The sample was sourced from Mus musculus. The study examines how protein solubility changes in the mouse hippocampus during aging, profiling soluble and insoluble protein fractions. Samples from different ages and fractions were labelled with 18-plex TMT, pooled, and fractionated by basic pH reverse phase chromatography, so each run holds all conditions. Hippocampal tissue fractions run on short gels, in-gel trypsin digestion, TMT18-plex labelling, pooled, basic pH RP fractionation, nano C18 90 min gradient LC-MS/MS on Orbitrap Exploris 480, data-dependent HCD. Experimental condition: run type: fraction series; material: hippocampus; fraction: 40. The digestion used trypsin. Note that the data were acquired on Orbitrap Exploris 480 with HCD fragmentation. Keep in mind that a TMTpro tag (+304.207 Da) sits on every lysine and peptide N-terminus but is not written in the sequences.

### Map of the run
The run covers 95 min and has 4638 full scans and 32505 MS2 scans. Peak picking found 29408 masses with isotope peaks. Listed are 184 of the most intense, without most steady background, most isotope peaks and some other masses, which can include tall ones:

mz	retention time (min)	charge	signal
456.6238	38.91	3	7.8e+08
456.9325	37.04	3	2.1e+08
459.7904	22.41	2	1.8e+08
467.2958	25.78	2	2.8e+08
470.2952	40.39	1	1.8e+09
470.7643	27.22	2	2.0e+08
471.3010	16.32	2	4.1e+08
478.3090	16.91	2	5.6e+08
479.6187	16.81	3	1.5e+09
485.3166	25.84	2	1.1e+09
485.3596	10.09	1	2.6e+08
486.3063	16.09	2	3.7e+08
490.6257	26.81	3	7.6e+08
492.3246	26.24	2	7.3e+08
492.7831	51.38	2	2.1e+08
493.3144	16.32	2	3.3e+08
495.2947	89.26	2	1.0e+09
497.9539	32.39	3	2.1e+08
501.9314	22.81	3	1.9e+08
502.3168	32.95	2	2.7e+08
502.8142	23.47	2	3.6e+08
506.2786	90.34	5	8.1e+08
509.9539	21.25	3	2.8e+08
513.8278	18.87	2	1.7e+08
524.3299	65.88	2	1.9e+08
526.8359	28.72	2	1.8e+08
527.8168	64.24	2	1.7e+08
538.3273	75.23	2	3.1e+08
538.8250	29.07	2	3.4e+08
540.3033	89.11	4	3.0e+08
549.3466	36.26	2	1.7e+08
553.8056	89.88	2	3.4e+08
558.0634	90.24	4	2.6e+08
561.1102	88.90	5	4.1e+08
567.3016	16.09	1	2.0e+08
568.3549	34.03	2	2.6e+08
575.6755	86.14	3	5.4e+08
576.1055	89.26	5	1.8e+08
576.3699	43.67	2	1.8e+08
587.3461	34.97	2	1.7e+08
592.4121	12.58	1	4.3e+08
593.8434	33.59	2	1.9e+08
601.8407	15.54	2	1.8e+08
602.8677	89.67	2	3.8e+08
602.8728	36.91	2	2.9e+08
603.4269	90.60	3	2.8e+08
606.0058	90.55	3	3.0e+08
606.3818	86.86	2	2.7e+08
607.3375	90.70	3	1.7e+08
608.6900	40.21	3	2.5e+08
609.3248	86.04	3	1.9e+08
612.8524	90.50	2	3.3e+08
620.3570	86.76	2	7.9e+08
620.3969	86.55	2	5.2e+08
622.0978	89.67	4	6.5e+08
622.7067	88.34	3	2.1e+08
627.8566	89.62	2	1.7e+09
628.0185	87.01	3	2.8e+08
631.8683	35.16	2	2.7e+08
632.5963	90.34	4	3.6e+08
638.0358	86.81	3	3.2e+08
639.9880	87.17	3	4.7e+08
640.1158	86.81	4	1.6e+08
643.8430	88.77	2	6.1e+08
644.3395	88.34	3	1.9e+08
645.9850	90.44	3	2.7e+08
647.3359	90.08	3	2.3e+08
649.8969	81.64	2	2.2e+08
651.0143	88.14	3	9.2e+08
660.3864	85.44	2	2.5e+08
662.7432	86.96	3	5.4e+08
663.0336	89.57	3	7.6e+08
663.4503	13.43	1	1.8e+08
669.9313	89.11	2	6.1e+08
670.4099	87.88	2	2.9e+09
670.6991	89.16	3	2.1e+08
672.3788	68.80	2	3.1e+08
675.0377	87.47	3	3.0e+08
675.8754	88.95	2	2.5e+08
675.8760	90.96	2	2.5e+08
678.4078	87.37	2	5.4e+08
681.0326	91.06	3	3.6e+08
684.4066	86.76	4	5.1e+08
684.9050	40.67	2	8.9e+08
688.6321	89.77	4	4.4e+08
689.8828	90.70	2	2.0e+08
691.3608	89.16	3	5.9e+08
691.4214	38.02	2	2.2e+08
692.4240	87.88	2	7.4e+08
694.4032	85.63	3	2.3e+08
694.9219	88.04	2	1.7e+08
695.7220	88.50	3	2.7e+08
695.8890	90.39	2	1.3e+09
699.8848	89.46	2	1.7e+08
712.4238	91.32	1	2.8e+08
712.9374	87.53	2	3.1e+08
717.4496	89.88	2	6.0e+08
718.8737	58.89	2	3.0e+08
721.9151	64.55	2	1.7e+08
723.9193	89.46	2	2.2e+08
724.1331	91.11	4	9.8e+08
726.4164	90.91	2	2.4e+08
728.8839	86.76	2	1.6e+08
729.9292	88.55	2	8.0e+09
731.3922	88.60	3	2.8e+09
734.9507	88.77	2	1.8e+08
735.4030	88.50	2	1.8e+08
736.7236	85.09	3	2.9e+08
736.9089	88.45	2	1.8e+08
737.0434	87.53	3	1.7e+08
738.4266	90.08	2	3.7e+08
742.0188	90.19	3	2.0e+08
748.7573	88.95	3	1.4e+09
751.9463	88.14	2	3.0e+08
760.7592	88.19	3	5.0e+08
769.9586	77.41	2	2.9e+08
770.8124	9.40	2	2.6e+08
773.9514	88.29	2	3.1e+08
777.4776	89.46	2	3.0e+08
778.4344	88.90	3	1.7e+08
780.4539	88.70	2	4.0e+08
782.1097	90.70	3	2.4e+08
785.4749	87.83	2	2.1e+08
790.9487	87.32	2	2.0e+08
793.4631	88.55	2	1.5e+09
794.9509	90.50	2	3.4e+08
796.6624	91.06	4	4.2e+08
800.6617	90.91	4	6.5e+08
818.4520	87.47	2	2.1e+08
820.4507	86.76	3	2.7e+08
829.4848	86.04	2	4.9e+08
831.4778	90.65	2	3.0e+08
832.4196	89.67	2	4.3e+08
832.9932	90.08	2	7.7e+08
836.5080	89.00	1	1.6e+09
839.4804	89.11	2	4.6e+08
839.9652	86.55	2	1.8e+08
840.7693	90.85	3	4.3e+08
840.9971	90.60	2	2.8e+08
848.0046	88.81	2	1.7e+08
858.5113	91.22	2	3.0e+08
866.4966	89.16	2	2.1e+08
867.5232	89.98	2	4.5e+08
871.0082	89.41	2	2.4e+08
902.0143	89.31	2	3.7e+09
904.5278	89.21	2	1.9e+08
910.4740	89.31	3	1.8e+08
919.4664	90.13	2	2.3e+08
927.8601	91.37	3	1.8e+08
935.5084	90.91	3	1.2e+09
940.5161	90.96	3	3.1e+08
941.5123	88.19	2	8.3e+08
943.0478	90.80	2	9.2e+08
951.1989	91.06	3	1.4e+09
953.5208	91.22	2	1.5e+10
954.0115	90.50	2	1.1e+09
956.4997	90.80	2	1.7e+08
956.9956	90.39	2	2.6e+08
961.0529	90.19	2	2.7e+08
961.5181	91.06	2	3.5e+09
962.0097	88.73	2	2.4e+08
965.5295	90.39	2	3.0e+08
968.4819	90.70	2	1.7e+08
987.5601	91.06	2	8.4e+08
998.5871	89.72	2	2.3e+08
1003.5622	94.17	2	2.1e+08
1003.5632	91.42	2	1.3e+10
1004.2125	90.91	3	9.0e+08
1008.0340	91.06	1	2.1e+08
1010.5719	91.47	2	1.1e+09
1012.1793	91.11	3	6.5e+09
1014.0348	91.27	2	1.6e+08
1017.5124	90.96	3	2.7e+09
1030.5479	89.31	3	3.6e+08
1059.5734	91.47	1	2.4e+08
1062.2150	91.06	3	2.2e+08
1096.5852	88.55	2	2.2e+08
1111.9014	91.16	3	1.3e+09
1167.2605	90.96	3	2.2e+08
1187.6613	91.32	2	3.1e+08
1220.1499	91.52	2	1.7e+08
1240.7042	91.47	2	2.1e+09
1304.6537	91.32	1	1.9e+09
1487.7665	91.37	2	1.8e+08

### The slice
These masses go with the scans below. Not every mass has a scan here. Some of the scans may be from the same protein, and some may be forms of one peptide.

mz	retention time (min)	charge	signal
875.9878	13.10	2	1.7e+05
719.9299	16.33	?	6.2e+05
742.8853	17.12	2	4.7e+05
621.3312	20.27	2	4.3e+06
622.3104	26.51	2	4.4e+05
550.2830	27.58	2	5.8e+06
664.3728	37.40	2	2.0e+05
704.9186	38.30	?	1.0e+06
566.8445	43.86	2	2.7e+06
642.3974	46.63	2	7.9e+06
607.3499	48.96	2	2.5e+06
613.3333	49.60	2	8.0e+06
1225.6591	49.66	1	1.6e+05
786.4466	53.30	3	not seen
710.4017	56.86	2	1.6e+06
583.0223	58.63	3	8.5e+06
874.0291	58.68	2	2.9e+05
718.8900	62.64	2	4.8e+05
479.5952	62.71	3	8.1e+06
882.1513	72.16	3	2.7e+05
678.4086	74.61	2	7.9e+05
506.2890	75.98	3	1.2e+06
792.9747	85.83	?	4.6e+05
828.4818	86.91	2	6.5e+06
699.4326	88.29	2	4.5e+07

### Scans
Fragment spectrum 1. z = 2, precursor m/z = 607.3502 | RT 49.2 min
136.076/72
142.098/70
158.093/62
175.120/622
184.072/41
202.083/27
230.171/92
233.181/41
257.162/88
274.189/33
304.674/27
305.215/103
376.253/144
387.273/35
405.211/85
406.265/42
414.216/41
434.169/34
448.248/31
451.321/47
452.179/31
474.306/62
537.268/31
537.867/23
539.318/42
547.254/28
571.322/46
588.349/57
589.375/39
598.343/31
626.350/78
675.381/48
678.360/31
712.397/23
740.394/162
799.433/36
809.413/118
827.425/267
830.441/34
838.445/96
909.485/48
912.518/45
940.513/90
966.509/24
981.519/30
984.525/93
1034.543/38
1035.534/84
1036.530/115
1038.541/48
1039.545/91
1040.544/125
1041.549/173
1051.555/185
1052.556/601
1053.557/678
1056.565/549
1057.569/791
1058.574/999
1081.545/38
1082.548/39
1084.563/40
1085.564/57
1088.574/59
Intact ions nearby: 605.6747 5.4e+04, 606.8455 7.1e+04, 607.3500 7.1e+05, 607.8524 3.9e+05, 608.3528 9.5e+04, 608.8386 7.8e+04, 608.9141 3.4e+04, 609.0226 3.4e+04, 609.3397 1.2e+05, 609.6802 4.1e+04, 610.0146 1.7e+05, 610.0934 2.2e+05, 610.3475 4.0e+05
Peptide: AYSNSIVR
Certainty: 99%
Close rivals: nothing close
Labelled peaks: 175.120 (y1) | 827.425 (b5) | 740.394 (b4) | 376.253 (b1) | 809.413 (b5-H2O) | 305.215 (tag ion) | 838.445 (y7) | 940.513 (b6) | 257.162 (y2-NH3) | 626.350 (b3) | 136.076 (imm Y) | 474.306 (y4) | 158.093 (y1-NH3) | 588.349 (y5) | 675.381 (y6) | 571.322 (y5-NH3) | 912.518 (a6) | 539.318 (b2) | 799.433 (a5) | 387.273 (y3) | 274.189 (y2) | 598.343 (p-H2O 2+) | 452.179 (internal YSNS) | 712.397 (a4)

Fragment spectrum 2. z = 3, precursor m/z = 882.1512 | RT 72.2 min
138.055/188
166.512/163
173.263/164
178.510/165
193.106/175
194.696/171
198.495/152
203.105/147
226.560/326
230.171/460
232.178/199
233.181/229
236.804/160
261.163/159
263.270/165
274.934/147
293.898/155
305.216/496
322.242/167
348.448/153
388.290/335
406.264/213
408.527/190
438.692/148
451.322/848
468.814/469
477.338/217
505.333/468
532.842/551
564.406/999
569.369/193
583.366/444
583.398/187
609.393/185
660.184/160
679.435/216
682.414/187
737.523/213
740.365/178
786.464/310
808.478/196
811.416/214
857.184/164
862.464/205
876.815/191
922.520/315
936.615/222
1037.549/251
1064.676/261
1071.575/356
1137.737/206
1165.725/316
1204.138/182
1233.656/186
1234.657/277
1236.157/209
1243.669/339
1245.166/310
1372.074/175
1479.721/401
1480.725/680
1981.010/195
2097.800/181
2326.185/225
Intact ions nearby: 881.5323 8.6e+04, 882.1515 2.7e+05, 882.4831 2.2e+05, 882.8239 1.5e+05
Peptide: KAQQTPTEDDNEDLK
Certainty: 99%
Close rivals: nothing close
Labelled peaks: 564.406 (y2) | 451.322 (y1) | 1480.725 (y10 M+1) | 532.842 (b4 2+) | 305.216 (tag ion) | 468.814 (b3 2+) | 583.366 (b5 2+) | 1479.721 (y10) | 1165.725 (b5) | 922.520 (y5) | 1064.676 (b4) | 1037.549 (y6) | 936.615 (b3) | 679.435 (y3) | 737.523 (b1) | 1137.737 (a5) | 808.478 (y4) | 682.414 (b7 2+) | 740.365 (y10 2+)

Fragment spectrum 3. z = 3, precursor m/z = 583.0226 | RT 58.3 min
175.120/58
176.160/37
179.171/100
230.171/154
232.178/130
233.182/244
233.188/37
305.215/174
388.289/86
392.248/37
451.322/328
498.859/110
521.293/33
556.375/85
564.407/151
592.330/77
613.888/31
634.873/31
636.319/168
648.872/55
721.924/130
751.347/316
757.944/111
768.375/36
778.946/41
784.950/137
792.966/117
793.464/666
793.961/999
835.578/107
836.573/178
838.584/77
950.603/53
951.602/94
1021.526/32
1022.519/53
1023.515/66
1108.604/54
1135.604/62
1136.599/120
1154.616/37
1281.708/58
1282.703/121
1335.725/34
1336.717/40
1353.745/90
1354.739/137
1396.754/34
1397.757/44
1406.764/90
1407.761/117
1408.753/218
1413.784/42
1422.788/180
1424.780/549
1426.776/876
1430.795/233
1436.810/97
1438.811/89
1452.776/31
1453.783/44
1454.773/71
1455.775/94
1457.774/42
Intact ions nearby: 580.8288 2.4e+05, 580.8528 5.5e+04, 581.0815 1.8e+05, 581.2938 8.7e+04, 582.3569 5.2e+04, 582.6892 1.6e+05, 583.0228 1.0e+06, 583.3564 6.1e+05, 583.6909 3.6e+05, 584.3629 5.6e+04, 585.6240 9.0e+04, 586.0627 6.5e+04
Peptide: ESDDLKK
Certainty: 75%
Close rivals: ESDDKLK [10%]; none of these [15%]
The order of two neighbouring residues is in doubt.
Labelled peaks, assuming the first: 451.322 (y1) | 751.347 (b4) | 305.215 (tag ion) | 636.319 (b3) | 498.859 (y3 2+) | 556.375 (y4 2+) | 648.872 (b6 2+) | 521.293 (b2) | 613.888 (y5 2+)

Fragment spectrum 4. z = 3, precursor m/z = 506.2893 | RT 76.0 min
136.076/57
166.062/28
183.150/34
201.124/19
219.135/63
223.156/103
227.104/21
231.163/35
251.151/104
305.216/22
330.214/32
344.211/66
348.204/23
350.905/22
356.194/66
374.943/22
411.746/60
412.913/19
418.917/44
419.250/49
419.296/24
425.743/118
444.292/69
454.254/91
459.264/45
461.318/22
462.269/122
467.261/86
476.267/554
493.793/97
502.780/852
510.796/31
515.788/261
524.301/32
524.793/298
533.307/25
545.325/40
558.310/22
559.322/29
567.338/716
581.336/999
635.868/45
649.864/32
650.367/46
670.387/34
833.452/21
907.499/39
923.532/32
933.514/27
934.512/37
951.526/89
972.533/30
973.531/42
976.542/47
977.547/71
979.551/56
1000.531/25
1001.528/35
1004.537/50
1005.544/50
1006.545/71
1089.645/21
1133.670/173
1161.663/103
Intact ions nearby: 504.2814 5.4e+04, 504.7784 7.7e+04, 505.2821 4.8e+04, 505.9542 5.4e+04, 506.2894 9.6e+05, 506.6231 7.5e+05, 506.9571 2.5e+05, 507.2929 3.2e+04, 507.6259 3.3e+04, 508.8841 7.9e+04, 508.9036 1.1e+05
Peptide: RPEYTPIHLS
Certainty: 99%
Close rivals: nothing close
Labelled peaks: 581.336 (b7 2+) | 476.267 (b5 2+) | 524.793 (b6 2+) | 515.788 (b6-H2O 2+) | 1133.670 (a7) | 425.743 (b4 2+) | 251.151 (internal IH) | 1161.663 (b7) | 223.156 (internal IH-CO) | 951.526 (b5) | 467.261 (b5-H2O 2+) | 344.211 (b3 2+) | 356.194 (y3) | 219.135 (y2) | 136.076 (imm Y) | 650.367 (b8 2+ M+1) | 231.163 (b1 2+) | 670.387 (b3-NH3) | 649.864 (b8 2+) | 923.532 (a5) | 933.514 (b5-H2O) | 348.204 (internal PIH) | 461.318 (b1) | 305.216 (tag ion) | 833.452 (b4-NH3) | 227.104 (internal PE) | 201.124 (y2-H2O)

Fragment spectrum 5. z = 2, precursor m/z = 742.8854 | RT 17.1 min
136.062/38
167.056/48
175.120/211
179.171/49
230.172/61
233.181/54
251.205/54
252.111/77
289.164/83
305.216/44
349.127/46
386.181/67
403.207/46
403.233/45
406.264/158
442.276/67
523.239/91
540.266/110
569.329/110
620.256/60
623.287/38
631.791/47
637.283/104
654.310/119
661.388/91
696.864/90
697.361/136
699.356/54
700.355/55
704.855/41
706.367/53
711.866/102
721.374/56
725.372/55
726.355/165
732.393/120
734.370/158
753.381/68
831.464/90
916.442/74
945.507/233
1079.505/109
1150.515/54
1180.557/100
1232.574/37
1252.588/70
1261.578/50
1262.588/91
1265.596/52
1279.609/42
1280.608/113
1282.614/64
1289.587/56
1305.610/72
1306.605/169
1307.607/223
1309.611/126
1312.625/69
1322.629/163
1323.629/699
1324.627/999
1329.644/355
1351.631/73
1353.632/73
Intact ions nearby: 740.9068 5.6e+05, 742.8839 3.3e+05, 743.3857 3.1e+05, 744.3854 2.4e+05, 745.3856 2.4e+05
Peptide: TYYVNHNNR
Certainty: 99%
Close rivals: nothing close
Labelled peaks: 945.507 (b5) | 175.120 (y1) | 734.370 (p-NH3 2+) | 406.264 (b1) | 732.393 (b3) | 654.310 (y5) | 569.329 (b2) | 540.266 (y4) | 1079.505 (y8) | 637.283 (y5-NH3) | 523.239 (y4-NH3) | 831.464 (b4) | 289.164 (y2) | 916.442 (y7) | 753.381 (y6) | 386.181 (y3-NH3) | 403.207 (y3) | 305.216 (tag ion)

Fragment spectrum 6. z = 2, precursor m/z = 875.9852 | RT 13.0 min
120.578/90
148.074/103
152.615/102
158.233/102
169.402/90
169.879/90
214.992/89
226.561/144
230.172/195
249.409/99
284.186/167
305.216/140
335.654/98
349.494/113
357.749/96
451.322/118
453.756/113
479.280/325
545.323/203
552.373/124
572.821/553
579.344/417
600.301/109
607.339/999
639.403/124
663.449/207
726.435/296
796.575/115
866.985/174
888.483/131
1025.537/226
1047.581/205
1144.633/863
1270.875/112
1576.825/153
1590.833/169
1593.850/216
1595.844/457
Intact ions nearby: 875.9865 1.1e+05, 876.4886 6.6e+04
Peptide: SSQPPSHSSTK
Certainty: 99%
Close rivals: nothing close
Labelled peaks: 607.339 (b3) | 1144.633 (y8) | 572.821 (y8 2+) | 579.344 (a3) | 479.280 (b2) | 726.435 (y4) | 1025.537 (b7) | 1047.581 (y7) | 866.985 (p-H2O 2+) | 305.216 (tag ion) | 888.483 (b6) | 552.373 (y2) | 639.403 (y3) | 451.322 (y1) | 600.301 (b9 2+)

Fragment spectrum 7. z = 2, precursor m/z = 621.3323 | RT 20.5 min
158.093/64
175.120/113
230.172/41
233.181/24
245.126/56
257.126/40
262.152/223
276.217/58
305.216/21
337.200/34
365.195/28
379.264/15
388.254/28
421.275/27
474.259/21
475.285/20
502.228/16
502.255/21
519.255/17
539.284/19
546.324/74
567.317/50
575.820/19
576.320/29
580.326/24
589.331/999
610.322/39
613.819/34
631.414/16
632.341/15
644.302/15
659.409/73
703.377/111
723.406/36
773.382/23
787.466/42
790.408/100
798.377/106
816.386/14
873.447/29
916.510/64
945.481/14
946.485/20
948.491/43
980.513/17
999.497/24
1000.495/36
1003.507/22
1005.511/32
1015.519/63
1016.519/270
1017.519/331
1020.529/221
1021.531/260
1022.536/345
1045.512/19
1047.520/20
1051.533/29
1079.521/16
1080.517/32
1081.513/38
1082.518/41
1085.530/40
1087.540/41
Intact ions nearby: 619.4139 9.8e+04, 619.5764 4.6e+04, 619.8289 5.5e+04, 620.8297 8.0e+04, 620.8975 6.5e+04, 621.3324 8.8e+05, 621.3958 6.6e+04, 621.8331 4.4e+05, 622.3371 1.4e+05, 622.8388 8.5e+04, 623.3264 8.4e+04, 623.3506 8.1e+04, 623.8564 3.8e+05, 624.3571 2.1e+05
Peptide: M[+15.9949]SALQESR
Certainty: 99%
Close rivals: nothing close
Labelled peaks: 589.331 (p-CH4SO 2+) | 262.152 (y2) | 175.120 (y1) | 703.377 (y6) | 790.408 (y7) | 546.324 (b3-CH4SO) | 659.409 (b4-CH4SO) | 916.510 (b6-CH4SO) | 158.093 (y1-NH3) | 245.126 (y2-NH3) | 787.466 (b5-CH4SO) | 610.322 (b3) | 723.406 (b4) | 773.382 (y7-NH3) | 305.216 (tag ion) | 475.285 (b2-CH4SO) | 539.284 (b2) | 980.513 (b6) | 519.255 (y4) | 502.228 (y4-NH3) | 632.341 (y5)

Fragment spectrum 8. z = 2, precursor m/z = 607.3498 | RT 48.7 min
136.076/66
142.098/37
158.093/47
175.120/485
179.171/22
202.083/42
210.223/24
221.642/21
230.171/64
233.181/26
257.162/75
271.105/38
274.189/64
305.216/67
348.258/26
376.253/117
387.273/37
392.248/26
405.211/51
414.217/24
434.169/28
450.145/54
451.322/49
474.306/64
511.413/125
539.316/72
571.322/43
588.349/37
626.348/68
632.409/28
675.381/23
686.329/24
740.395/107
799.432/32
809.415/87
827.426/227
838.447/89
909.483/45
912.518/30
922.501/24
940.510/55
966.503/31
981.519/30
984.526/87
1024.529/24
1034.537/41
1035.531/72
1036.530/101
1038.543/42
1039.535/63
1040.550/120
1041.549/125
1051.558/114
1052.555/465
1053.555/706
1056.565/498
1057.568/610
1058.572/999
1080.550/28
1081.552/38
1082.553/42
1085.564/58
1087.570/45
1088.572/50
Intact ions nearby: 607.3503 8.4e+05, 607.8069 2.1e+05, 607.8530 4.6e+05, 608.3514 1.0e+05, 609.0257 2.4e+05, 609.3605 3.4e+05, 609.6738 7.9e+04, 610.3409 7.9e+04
Same precursor as scan 1. Shared peaks include scan 1's b6, y1, y2, y3, y4, y5, y6 and y7.
Peptide: AYSNSIVR
Certainty: 99%
Close rivals: nothing close
Labelled peaks: 175.120 (y1) | 827.426 (b5) | 376.253 (b1) | 740.395 (b4) | 838.447 (y7) | 809.415 (b5-H2O) | 257.162 (y2-NH3) | 539.316 (b2) | 626.348 (b3) | 305.216 (tag ion) | 136.076 (imm Y) | 274.189 (y2) | 474.306 (y4) | 940.510 (b6) | 158.093 (y1-NH3) | 571.322 (y5-NH3) | 588.349 (y5) | 387.273 (y3) | 799.432 (a5) | 912.518 (a6) | 348.258 (a1) | 922.501 (b6-H2O) | 675.381 (y6)

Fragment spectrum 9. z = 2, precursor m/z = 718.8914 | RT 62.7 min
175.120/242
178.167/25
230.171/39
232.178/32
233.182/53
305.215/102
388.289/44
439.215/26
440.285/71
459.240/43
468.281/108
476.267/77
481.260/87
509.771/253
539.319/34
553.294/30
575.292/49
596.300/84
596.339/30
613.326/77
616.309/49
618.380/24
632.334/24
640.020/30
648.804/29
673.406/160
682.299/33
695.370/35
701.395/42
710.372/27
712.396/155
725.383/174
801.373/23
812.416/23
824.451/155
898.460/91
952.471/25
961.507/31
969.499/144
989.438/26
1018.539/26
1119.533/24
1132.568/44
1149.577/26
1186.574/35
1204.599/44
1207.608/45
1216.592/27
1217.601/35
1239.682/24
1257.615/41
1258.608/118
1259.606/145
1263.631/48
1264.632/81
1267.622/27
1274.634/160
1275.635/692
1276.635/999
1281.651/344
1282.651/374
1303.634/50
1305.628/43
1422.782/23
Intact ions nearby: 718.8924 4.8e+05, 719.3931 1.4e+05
Peptide: YAGEVHGMIR
Certainty: 99%
Close rivals: nothing close
Labelled peaks: 509.771 (b7 2+) | 175.120 (y1) | 725.383 (b4) | 824.451 (b5) | 712.396 (y6) | 969.499 (y9) | 468.281 (b1) | 305.215 (tag ion) | 898.460 (y8) | 481.260 (b6 2+) | 596.300 (y5-NH3) | 476.267 (y4) | 613.326 (y5) | 440.285 (a1) | 575.292 (b8 2+) | 459.240 (y4-NH3) | 695.370 (y6-NH3) | 539.319 (b2) | 961.507 (b6) | 596.339 (b3) | 710.372 (p-NH3 2+) | 1018.539 (b7) | 1149.577 (b8) | 439.215 (internal HGMI) | 952.471 (y9-NH3)

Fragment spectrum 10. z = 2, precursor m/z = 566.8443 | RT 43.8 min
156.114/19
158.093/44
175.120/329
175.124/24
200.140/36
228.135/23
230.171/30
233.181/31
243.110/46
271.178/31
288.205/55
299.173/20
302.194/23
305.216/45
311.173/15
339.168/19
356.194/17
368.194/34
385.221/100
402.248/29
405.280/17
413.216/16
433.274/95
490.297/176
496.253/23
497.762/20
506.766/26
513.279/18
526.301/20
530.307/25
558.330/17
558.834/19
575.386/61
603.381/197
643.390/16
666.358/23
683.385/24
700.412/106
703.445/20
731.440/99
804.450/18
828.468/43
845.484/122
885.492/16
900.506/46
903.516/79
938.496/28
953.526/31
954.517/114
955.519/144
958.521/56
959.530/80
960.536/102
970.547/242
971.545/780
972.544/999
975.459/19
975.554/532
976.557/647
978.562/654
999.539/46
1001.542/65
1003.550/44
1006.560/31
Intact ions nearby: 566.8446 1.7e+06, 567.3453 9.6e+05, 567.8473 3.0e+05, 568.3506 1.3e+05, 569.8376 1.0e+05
Peptide: QGLQNLR
Certainty: 99%
Close rivals: nothing close
Labelled peaks: 175.120 (y1) | 603.381 (b3) | 490.297 (b2) | 845.484 (b5) | 700.412 (y6) | 385.221 (y3-NH3) | 731.440 (b4) | 433.274 (b1) | 575.386 (a3) | 288.205 (y2) | 305.216 (tag ion) | 158.093 (y1-NH3) | 271.178 (y2-NH3) | 402.248 (y3) | 530.307 (y4) | 683.385 (y6-NH3) | 703.445 (a4) | 299.173 (internal GLQ) | 558.834 (p-NH3 2+ M+1) | 513.279 (y4-NH3) | 405.280 (a1) | 558.330 (p-NH3 2+) | 356.194 (internal LQN) | 413.216 (internal GLQN) | 643.390 (y5)

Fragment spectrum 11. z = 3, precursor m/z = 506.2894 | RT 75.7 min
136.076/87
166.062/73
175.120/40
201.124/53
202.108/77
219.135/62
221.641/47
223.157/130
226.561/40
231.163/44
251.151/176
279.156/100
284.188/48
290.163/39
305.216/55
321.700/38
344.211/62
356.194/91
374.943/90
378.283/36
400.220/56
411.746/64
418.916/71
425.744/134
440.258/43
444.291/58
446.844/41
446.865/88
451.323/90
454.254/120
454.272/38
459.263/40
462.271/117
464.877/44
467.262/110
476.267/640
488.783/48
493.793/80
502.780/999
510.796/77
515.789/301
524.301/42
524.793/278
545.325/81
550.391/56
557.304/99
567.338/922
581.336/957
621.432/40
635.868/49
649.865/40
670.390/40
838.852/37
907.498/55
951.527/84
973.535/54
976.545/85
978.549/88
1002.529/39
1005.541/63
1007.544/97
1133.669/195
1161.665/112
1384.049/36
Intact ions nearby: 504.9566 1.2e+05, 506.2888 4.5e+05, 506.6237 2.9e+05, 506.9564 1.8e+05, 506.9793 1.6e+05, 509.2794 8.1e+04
Same precursor as scan 4 and at about the same time. The peaks in common include scan 4's b5, b5 2+, b6 2+, b7, b7 2+, b8 2+, y2 and y3.
Peptide: RPEYTPIHLS
Certainty: 99%
Close rivals: nothing close
Labelled peaks: 581.336 (b7 2+) | 476.267 (b5 2+) | 515.789 (b6-H2O 2+) | 524.793 (b6 2+) | 1133.669 (a7) | 425.744 (b4 2+) | 1161.665 (b7) | 467.262 (b5-H2O 2+) | 356.194 (y3) | 136.076 (imm Y) | 951.527 (b5) | 219.135 (y2) | 344.211 (b3 2+) | 305.216 (tag ion) | 201.124 (y2-H2O) | 231.163 (b1 2+) | 649.865 (b8 2+) | 670.390 (b3-NH3)

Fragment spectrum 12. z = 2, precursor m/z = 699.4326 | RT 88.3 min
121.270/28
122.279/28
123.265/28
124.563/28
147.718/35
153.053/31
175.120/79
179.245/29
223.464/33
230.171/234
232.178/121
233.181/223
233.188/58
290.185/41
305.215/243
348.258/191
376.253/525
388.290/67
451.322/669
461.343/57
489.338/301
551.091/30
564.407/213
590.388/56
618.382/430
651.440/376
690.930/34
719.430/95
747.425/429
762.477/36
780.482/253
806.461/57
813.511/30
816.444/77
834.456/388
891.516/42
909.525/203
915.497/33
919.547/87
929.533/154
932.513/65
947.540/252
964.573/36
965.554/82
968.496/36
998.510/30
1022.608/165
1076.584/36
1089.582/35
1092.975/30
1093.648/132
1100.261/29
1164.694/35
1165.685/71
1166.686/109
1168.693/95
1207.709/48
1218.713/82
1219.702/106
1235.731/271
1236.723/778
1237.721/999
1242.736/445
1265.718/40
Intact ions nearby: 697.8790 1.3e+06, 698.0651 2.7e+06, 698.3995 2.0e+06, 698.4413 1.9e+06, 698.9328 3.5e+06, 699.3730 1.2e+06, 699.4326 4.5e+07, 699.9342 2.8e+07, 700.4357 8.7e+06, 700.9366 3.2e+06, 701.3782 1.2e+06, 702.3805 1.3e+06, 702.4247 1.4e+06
Peptide: ALEESLK
Certainty: 99%
Close rivals: nothing close
Labelled peaks: 451.322 (y1) | 376.253 (b1) | 618.382 (b3) | 747.425 (b4) | 834.456 (b5) | 651.440 (y3) | 489.338 (b2) | 780.482 (y4) | 947.540 (b6) | 305.215 (tag ion) | 564.407 (y2) | 909.525 (y5) | 348.258 (a1) | 1022.608 (y6) | 929.533 (b6-H2O) | 719.430 (a4) | 919.547 (a6) | 816.444 (b5-H2O) | 806.461 (a5) | 461.343 (a2) | 590.388 (a3) | 891.516 (y5-H2O) | 762.477 (y4-H2O)

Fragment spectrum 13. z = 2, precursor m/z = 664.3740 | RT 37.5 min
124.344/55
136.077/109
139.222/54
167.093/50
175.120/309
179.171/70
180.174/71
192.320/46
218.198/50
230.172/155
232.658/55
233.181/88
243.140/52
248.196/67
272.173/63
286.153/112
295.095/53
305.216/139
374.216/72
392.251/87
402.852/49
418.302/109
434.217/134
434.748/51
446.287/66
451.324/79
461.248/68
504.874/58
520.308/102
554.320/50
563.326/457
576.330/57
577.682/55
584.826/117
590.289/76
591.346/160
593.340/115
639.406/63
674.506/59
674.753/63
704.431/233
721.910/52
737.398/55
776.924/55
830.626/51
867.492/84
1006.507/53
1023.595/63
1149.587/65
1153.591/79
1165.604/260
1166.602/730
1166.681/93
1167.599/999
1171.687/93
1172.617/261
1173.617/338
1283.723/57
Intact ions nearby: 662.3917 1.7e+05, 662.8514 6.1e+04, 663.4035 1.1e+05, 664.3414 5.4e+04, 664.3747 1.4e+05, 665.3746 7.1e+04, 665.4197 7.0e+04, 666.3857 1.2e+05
Peptide: SQALYSAQR
Certainty: 99%
Close rivals: nothing close
Labelled peaks: 175.120 (y1) | 704.431 (b4) | 591.346 (b3) | 305.216 (tag ion) | 286.153 (y2-NH3) | 136.077 (imm Y) | 520.308 (b2) | 392.251 (b1) | 867.492 (b5) | 374.216 (y3) | 461.248 (y4) | 737.398 (y6)

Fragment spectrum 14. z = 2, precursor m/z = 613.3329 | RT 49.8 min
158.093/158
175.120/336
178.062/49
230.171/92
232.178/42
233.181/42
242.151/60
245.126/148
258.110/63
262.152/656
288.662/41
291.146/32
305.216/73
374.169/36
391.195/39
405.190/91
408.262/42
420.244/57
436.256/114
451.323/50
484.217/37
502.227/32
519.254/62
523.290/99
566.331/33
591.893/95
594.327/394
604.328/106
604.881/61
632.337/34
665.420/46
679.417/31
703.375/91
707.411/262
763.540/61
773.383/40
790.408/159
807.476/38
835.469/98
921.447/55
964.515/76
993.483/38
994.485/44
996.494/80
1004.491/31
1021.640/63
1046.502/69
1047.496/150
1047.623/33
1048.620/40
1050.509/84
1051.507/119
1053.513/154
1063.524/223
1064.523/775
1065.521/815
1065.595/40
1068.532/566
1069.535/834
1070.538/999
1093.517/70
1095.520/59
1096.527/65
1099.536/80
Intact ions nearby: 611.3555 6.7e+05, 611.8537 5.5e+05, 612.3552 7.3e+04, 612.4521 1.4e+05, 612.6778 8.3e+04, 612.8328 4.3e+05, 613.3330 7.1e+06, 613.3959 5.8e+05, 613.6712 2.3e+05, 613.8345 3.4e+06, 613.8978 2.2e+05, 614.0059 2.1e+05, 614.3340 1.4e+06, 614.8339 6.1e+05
Relative to scan 7, the neutral mass is about 16.00 Da lighter. Recurring here: scan 7's y1, y2, y4, y5, y6 and y7. Shifted by that mass: scan 7's b2 to 523.290, b3 to 594.327, b4 to 707.411, b6 to 964.515.
Peptide: MSALQESR
Certainty: 99%
Close rivals: nothing close
Labelled peaks: 262.152 (y2) | 594.327 (b3) | 175.120 (y1) | 707.411 (b4) | 790.408 (y7) | 158.093 (y1-NH3) | 245.126 (y2-NH3) | 436.256 (b1) | 604.328 (p-H2O 2+) | 523.290 (b2) | 835.469 (b5) | 703.375 (y6) | 964.515 (b6) | 305.216 (tag ion) | 519.254 (y4) | 408.262 (a1) | 773.383 (y7-NH3) | 391.195 (y3) | 807.476 (a5) | 374.169 (y3-NH3) | 632.337 (y5) | 566.331 (a3) | 502.227 (y4-NH3) | 679.417 (a4)

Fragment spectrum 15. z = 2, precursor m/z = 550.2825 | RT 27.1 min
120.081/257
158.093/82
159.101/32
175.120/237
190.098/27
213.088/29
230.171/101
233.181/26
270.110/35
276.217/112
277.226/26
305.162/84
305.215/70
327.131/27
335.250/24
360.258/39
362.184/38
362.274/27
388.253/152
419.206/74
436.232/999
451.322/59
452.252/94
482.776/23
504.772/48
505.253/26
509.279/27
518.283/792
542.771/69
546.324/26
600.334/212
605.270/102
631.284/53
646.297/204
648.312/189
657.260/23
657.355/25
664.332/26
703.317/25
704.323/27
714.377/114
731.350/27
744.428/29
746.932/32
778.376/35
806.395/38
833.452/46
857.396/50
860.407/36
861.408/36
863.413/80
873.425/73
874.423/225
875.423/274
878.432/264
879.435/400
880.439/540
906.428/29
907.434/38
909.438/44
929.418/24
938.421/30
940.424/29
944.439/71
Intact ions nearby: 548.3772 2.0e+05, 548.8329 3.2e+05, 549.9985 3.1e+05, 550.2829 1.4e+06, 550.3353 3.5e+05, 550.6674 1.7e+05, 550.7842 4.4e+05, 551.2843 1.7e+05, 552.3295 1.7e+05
Peptide: M[+15.9949]PDGGFR
Certainty: 90%
Close rivals: nothing close
Labelled peaks: 436.232 (y4) | 518.283 (p-CH4SO 2+) | 120.081 (imm F) | 175.120 (y1) | 600.334 (b3-CH4SO) | 648.312 (y6) | 714.377 (b5-CH4SO) | 452.252 (b1) | 305.162 (y2-NH3) | 158.093 (y1-NH3) | 419.206 (y4-NH3) | 305.215 (tag ion) | 631.284 (y6-NH3) | 907.434 (b6-H2O) | 362.184 (y3-NH3) | 778.376 (b5) | 270.110 (internal PDG) | 327.131 (internal PDGG) | 664.332 (b3) | 657.355 (b4-CH4SO)

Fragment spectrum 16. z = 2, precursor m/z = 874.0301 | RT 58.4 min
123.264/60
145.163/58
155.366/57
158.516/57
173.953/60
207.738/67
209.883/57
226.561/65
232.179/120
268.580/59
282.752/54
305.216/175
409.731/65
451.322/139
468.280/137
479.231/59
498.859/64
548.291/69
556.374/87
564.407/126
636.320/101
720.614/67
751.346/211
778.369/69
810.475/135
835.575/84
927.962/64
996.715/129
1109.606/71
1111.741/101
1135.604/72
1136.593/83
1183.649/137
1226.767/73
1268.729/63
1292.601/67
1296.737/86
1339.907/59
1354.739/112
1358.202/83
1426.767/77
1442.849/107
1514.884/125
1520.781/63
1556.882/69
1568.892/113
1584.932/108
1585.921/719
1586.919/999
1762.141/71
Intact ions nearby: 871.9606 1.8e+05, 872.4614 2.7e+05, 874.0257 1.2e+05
Peptide: ESDDLKK
Certainty: 65%
Close rivals: ESDDKLK [20%]
The order of two neighbouring residues is in doubt.
Labelled peaks, assuming the first: 751.346 (b4) | 305.216 (tag ion) | 451.322 (y1) | 996.715 (y3) | 636.320 (b3) | 1111.741 (y4) | 556.374 (y4 2+) | 1296.737 (b6) | 1226.767 (y5)

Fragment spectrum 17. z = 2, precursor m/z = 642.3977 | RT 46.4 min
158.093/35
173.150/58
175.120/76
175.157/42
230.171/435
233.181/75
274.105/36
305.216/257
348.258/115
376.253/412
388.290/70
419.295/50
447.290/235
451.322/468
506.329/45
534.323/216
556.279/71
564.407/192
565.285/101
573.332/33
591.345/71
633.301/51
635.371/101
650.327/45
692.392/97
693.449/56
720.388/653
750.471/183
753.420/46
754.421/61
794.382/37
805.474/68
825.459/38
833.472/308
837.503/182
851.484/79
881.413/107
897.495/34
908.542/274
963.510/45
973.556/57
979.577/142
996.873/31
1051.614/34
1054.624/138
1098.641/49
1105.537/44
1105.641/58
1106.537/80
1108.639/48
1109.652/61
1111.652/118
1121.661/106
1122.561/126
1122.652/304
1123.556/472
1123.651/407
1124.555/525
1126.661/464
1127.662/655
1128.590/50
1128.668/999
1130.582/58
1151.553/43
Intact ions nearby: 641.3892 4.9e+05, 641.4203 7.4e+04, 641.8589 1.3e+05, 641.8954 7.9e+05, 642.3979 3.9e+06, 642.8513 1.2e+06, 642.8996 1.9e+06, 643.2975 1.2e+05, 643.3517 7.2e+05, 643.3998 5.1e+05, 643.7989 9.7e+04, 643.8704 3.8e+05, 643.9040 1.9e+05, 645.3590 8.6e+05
Peptide: AASGEIK
Certainty: 99%
Close rivals: nothing close
Labelled peaks: 720.388 (b5) | 451.322 (y1) | 376.253 (b1) | 833.472 (b6) | 908.542 (y6) | 305.216 (tag ion) | 447.290 (b2) | 534.323 (b3) | 564.407 (y2) | 750.471 (y4) | 837.503 (y5) | 348.258 (a1) | 692.392 (a5) | 591.345 (b4) | 805.474 (a6) | 693.449 (y3) | 419.295 (a2) | 506.329 (a3) | 274.105 (internal SGE) | 573.332 (b4-H2O)
Looks chimeric with: VSGSPSSGFR (2+), giving 175.120 (y1) | 635.371 (b4) | 650.327 (y6) | 794.382 (y8) | 881.413 (y9) | 963.510 (b8)

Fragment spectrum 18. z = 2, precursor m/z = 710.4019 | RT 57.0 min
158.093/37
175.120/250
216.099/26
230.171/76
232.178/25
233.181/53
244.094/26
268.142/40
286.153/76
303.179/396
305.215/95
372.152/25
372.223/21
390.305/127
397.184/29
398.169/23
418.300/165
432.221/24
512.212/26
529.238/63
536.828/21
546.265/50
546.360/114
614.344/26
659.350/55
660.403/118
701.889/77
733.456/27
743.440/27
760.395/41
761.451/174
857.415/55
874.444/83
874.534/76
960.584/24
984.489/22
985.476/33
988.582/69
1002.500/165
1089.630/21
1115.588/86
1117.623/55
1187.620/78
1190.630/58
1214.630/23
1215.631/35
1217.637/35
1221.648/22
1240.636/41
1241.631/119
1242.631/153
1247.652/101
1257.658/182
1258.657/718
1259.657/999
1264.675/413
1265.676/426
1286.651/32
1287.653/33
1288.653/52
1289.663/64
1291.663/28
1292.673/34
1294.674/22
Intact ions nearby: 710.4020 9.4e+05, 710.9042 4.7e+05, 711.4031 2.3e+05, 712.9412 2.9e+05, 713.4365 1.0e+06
Peptide: LQNTLNEQR
Certainty: 99%
Close rivals: nothing close
Labelled peaks: 303.179 (y2) | 175.120 (y1) | 761.451 (b4) | 1002.500 (y8) | 418.300 (b1) | 390.305 (a1) | 660.403 (b3) | 546.360 (b2) | 305.215 (tag ion) | 874.444 (y7) | 701.889 (p-NH3 2+) | 874.534 (b5) | 286.153 (y2-NH3) | 988.582 (b6) | 529.238 (y4-NH3) | 659.350 (y5) | 1117.623 (b7) | 857.415 (y7-NH3) | 546.265 (y4) | 760.395 (y6) | 158.093 (y1-NH3) | 985.476 (y8-NH3) | 743.440 (b4-H2O) | 733.456 (a4) | 372.152 (internal NEQ) | 432.221 (y3) | 960.584 (a6) | 984.489 (y8-H2O) | 1089.630 (a7)

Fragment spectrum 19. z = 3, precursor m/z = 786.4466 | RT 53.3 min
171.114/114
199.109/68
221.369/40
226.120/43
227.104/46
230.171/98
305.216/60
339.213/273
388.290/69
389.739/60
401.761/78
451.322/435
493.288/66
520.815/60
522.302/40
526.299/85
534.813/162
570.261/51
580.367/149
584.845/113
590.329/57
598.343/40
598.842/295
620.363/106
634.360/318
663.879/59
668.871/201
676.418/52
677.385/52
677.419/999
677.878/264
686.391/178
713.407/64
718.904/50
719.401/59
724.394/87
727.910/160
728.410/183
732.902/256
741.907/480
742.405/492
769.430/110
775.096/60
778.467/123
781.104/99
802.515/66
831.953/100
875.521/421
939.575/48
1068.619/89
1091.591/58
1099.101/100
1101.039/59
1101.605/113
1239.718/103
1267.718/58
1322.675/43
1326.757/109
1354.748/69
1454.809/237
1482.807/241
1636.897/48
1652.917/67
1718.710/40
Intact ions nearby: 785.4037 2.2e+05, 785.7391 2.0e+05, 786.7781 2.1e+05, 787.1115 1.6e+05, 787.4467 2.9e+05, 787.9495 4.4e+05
Peptide: LRVEHEQASQPTPEK
Certainty: 99%
Close rivals: nothing close
Labelled peaks: 677.419 (y3) | 742.405 (b10 2+ M+1) | 741.907 (b10 2+) | 451.322 (y1) | 875.521 (y5) | 634.360 (b8 2+) | 598.842 (b7 2+) | 339.213 (y3 2+) | 677.878 (b9 2+) | 732.902 (b10-H2O 2+) | 1482.807 (b10) | 1454.809 (a10) | 668.871 (b9-H2O 2+) | 534.813 (b6 2+) | 580.367 (y2) | 778.467 (y4) | 171.114 (internal PT-CO) | 1326.757 (a9) | 1239.718 (a8) | 831.953 (b12-H2O 2+) | 1068.619 (b6) | 526.299 (b6-NH3 2+) | 401.761 (b4 2+) | 1354.748 (b9) | 199.109 (internal PT) | 493.288 (y6-H2O 2+) | 802.515 (b4) | 305.216 (tag ion) | 389.739 (y4 2+) | 1267.718 (b8) | 590.329 (b7-NH3 2+) | 939.575 (b5) | 227.104 (internal PE) | 226.120 (internal QP)

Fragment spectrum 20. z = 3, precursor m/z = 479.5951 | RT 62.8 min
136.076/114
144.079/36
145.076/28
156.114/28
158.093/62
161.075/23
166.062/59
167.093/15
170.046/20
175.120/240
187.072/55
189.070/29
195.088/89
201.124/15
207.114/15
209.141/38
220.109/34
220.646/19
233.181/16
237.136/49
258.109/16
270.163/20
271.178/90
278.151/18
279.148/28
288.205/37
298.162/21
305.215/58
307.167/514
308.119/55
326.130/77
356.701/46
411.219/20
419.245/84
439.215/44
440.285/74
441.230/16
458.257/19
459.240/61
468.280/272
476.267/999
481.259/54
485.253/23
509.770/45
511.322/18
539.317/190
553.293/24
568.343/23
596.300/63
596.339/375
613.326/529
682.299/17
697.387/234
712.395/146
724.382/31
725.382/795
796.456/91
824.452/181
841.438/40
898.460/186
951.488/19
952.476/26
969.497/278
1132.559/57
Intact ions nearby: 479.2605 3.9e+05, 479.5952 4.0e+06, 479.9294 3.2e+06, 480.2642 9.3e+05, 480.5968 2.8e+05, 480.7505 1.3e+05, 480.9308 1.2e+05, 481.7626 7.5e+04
Same neutral mass as scan 9, at another charge and at about the same time. Shared peaks include that scan's b6 2+, b7 2+, y1, y4, y5, y6, y8 and y9.
Peptide: YAGEVHGMIR
Certainty: 99%
Close rivals: nothing close
Labelled peaks: 476.267 (y4) | 725.382 (b4) | 613.326 (y5) | 307.167 (y5 2+) | 596.339 (b3) | 969.497 (y9) | 468.280 (b1) | 175.120 (y1) | 697.387 (a4) | 539.317 (b2) | 898.460 (y8) | 824.452 (b5) | 712.395 (y6) | 136.076 (imm Y) | 796.456 (a5) | 271.178 (y2-NH3) | 195.088 (internal HG) | 419.245 (y3) | 326.130 (internal HGM) | 440.285 (a1) | 596.300 (y5-NH3) | 158.093 (y1-NH3) | 459.240 (y4-NH3) | 305.215 (tag ion) | 187.072 (internal GE) | 481.259 (b6 2+) | 237.136 (internal VH) | 356.701 (y6 2+) | 509.770 (b7 2+) | 439.215 (internal HGMI) | 841.438 (y7) | 209.141 (internal VH-CO) | 288.205 (y2) | 189.070 (internal GM) | 952.476 (y9-NH3) | 568.343 (a3) | 485.253 (y9 2+) | 161.075 (internal GM-CO) | 458.257 (y4-H2O) | 951.488 (y9-H2O) | 511.322 (a2) | 258.109 (internal AGE) | 167.093 (internal HG-CO)

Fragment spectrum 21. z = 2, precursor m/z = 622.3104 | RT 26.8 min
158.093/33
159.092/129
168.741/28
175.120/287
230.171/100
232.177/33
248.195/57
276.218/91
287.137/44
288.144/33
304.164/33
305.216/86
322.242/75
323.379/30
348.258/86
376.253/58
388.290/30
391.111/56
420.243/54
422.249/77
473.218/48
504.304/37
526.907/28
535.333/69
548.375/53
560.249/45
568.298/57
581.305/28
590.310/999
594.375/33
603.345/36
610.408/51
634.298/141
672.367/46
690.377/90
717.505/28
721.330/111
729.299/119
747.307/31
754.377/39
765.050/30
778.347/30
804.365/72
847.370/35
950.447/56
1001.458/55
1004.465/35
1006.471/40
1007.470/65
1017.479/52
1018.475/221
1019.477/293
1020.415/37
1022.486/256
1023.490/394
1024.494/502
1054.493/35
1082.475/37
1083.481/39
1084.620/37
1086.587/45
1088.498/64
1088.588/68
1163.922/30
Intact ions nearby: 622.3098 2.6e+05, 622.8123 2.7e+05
Peptide: AM[+15.9949]SGSWER
Certainty: 90%
Close rivals: nothing close
Labelled peaks: 590.310 (p-CH4SO 2+) | 175.120 (y1) | 634.298 (y5) | 159.092 (imm W) | 721.330 (y6) | 690.377 (b5-CH4SO) | 348.258 (a1) | 305.216 (tag ion) | 804.365 (y7-CH4SO) | 376.253 (b1) | 473.218 (y3-NH3) | 560.249 (y4-NH3) | 287.137 (y2-NH3) | 754.377 (b5) | 603.345 (b4-CH4SO) | 158.093 (y1-NH3) | 304.164 (y2)

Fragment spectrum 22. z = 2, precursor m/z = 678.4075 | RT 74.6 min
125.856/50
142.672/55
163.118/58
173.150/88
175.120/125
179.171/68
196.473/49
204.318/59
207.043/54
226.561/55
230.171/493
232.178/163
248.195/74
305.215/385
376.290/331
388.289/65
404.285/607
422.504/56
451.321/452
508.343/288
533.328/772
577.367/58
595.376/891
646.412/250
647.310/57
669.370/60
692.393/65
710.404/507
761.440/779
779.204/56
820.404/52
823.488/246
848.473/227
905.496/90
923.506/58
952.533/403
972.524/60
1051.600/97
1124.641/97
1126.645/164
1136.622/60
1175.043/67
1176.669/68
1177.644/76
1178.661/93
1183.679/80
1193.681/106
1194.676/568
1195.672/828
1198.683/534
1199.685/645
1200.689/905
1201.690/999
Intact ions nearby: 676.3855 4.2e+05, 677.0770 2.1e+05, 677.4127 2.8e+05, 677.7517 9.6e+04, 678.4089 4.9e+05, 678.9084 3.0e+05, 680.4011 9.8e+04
Peptide: VEIDSGK
Certainty: 99%
Close rivals: nothing close
Labelled peaks: 595.376 (y3) | 761.440 (b4) | 533.328 (b2) | 404.285 (b1) | 710.404 (y4) | 451.321 (y1) | 952.533 (y6) | 305.215 (tag ion) | 376.290 (a1) | 508.343 (y2) | 646.412 (b3) | 823.488 (y5) | 848.473 (b5) | 905.496 (b6) | 692.393 (y4-H2O) | 577.367 (y3-H2O)

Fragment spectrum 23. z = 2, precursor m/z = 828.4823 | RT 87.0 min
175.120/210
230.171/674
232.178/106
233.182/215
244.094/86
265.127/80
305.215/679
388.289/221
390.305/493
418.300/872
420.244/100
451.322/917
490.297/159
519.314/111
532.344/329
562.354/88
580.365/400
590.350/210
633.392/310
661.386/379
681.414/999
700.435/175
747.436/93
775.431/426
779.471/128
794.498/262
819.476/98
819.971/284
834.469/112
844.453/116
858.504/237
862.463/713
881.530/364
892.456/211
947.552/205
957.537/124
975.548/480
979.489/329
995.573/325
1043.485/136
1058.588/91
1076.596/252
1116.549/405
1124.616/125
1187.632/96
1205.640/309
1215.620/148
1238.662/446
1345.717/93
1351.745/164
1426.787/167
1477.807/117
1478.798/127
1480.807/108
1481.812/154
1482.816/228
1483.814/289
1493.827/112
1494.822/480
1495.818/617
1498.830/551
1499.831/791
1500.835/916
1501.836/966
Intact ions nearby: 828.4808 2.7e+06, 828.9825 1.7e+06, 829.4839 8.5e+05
Peptide: INENSITEK
Certainty: 99%
Close rivals: nothing close
Labelled peaks: 681.414 (y3) | 451.322 (y1) | 418.300 (b1) | 862.463 (b5) | 305.215 (tag ion) | 390.305 (a1) | 975.548 (b6) | 1238.662 (y8) | 775.431 (b4) | 580.365 (y2) | 661.386 (b3) | 881.530 (y5) | 532.344 (b2) | 995.573 (y6) | 633.392 (a3) | 1205.640 (b8) | 819.971 (p-NH3 2+) | 794.498 (y4) | 1076.596 (b7) | 947.552 (a6) | 1124.616 (y7) | 957.537 (b6-H2O) | 844.453 (b5-H2O) | 834.469 (a5) | 819.476 (p-H2O 2+) | 1187.632 (b8-H2O) | 747.436 (a4) | 1058.588 (b7-H2O) | 562.354 (y2-H2O) | 244.094 (internal NE)

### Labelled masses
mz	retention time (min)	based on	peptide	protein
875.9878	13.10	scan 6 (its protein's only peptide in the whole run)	SSQPPSHSSTK	Agfg2 (rests on one peptide)
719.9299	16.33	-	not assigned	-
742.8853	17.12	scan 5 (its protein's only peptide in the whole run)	TYYVNHNNR	Nedd4l (rests on one peptide)
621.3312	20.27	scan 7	M[+15.9949]SALQESR	Dtna (or a close relative)
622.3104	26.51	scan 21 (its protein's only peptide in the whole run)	AM[+15.9949]SGSWER	Retreg3 (rests on one peptide)
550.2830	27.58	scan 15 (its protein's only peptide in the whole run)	M[+15.9949]PDGGFR	Atp2b3 (rests on one peptide)
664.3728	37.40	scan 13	SQALYSAQR	Bltp1
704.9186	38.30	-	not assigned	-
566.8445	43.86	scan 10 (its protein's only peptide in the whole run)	QGLQNLR	Stx4 (rests on one peptide)
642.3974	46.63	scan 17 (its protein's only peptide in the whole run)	AASGEIK	Idi1 (rests on one peptide)
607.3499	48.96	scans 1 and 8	AYSNSIVR	Wdr13
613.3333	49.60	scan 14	MSALQESR	Dtna (or a close relative)
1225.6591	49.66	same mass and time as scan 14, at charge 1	MSALQESR	Dtna (or a close relative)
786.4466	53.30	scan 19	LRVEHEQASQPTPEK	Dtna
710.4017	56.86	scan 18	LQNTLNEQR	Numa1
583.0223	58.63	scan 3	ESDDLKK (uncertain)	Bltp1, if the peptide is right
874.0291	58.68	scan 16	ESDDLKK (uncertain)	Bltp1, if the peptide is right
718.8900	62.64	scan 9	YAGEVHGMIR	Pi4ka
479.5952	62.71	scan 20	YAGEVHGMIR	Pi4ka
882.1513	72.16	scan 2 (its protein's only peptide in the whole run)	KAQQTPTEDDNEDLK	Mtcl3 (rests on one peptide)
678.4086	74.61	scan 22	VEIDSGK	Bltp1
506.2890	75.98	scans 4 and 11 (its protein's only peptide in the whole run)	RPEYTPIHLS	Rcan1 (rests on one peptide)
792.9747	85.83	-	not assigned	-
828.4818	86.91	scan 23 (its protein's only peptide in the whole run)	INENSITEK	Scn1a (rests on one peptide)
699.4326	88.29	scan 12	ALEESLK	Numa1 (or a close relative)

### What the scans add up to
- Scans 7, 14 and 19: 2 peptides of Dystrobrevin alpha (Dtna, Q9D2N4). These scans cover residues 490-504 and 529-536 of its 746 residues. 1 of the peptides could also come from a close relative.
- Scans 12 and 18: 2 peptides of Nuclear mitotic apparatus protein 1 (Numa1, E9Q7G0). These scans cover residues 700-706 and 1021-1029 of its 2094 residues. 1 of the peptides could also come from a close relative.
- Scans 13 and 22: 2 peptides of Bridge-like lipid transfer protein family member 1 (Bltp1, A2AAE1). These scans cover residues 2874-2882 and 3797-3803 of its 5005 residues. Scans 3 and 16 may belong here too.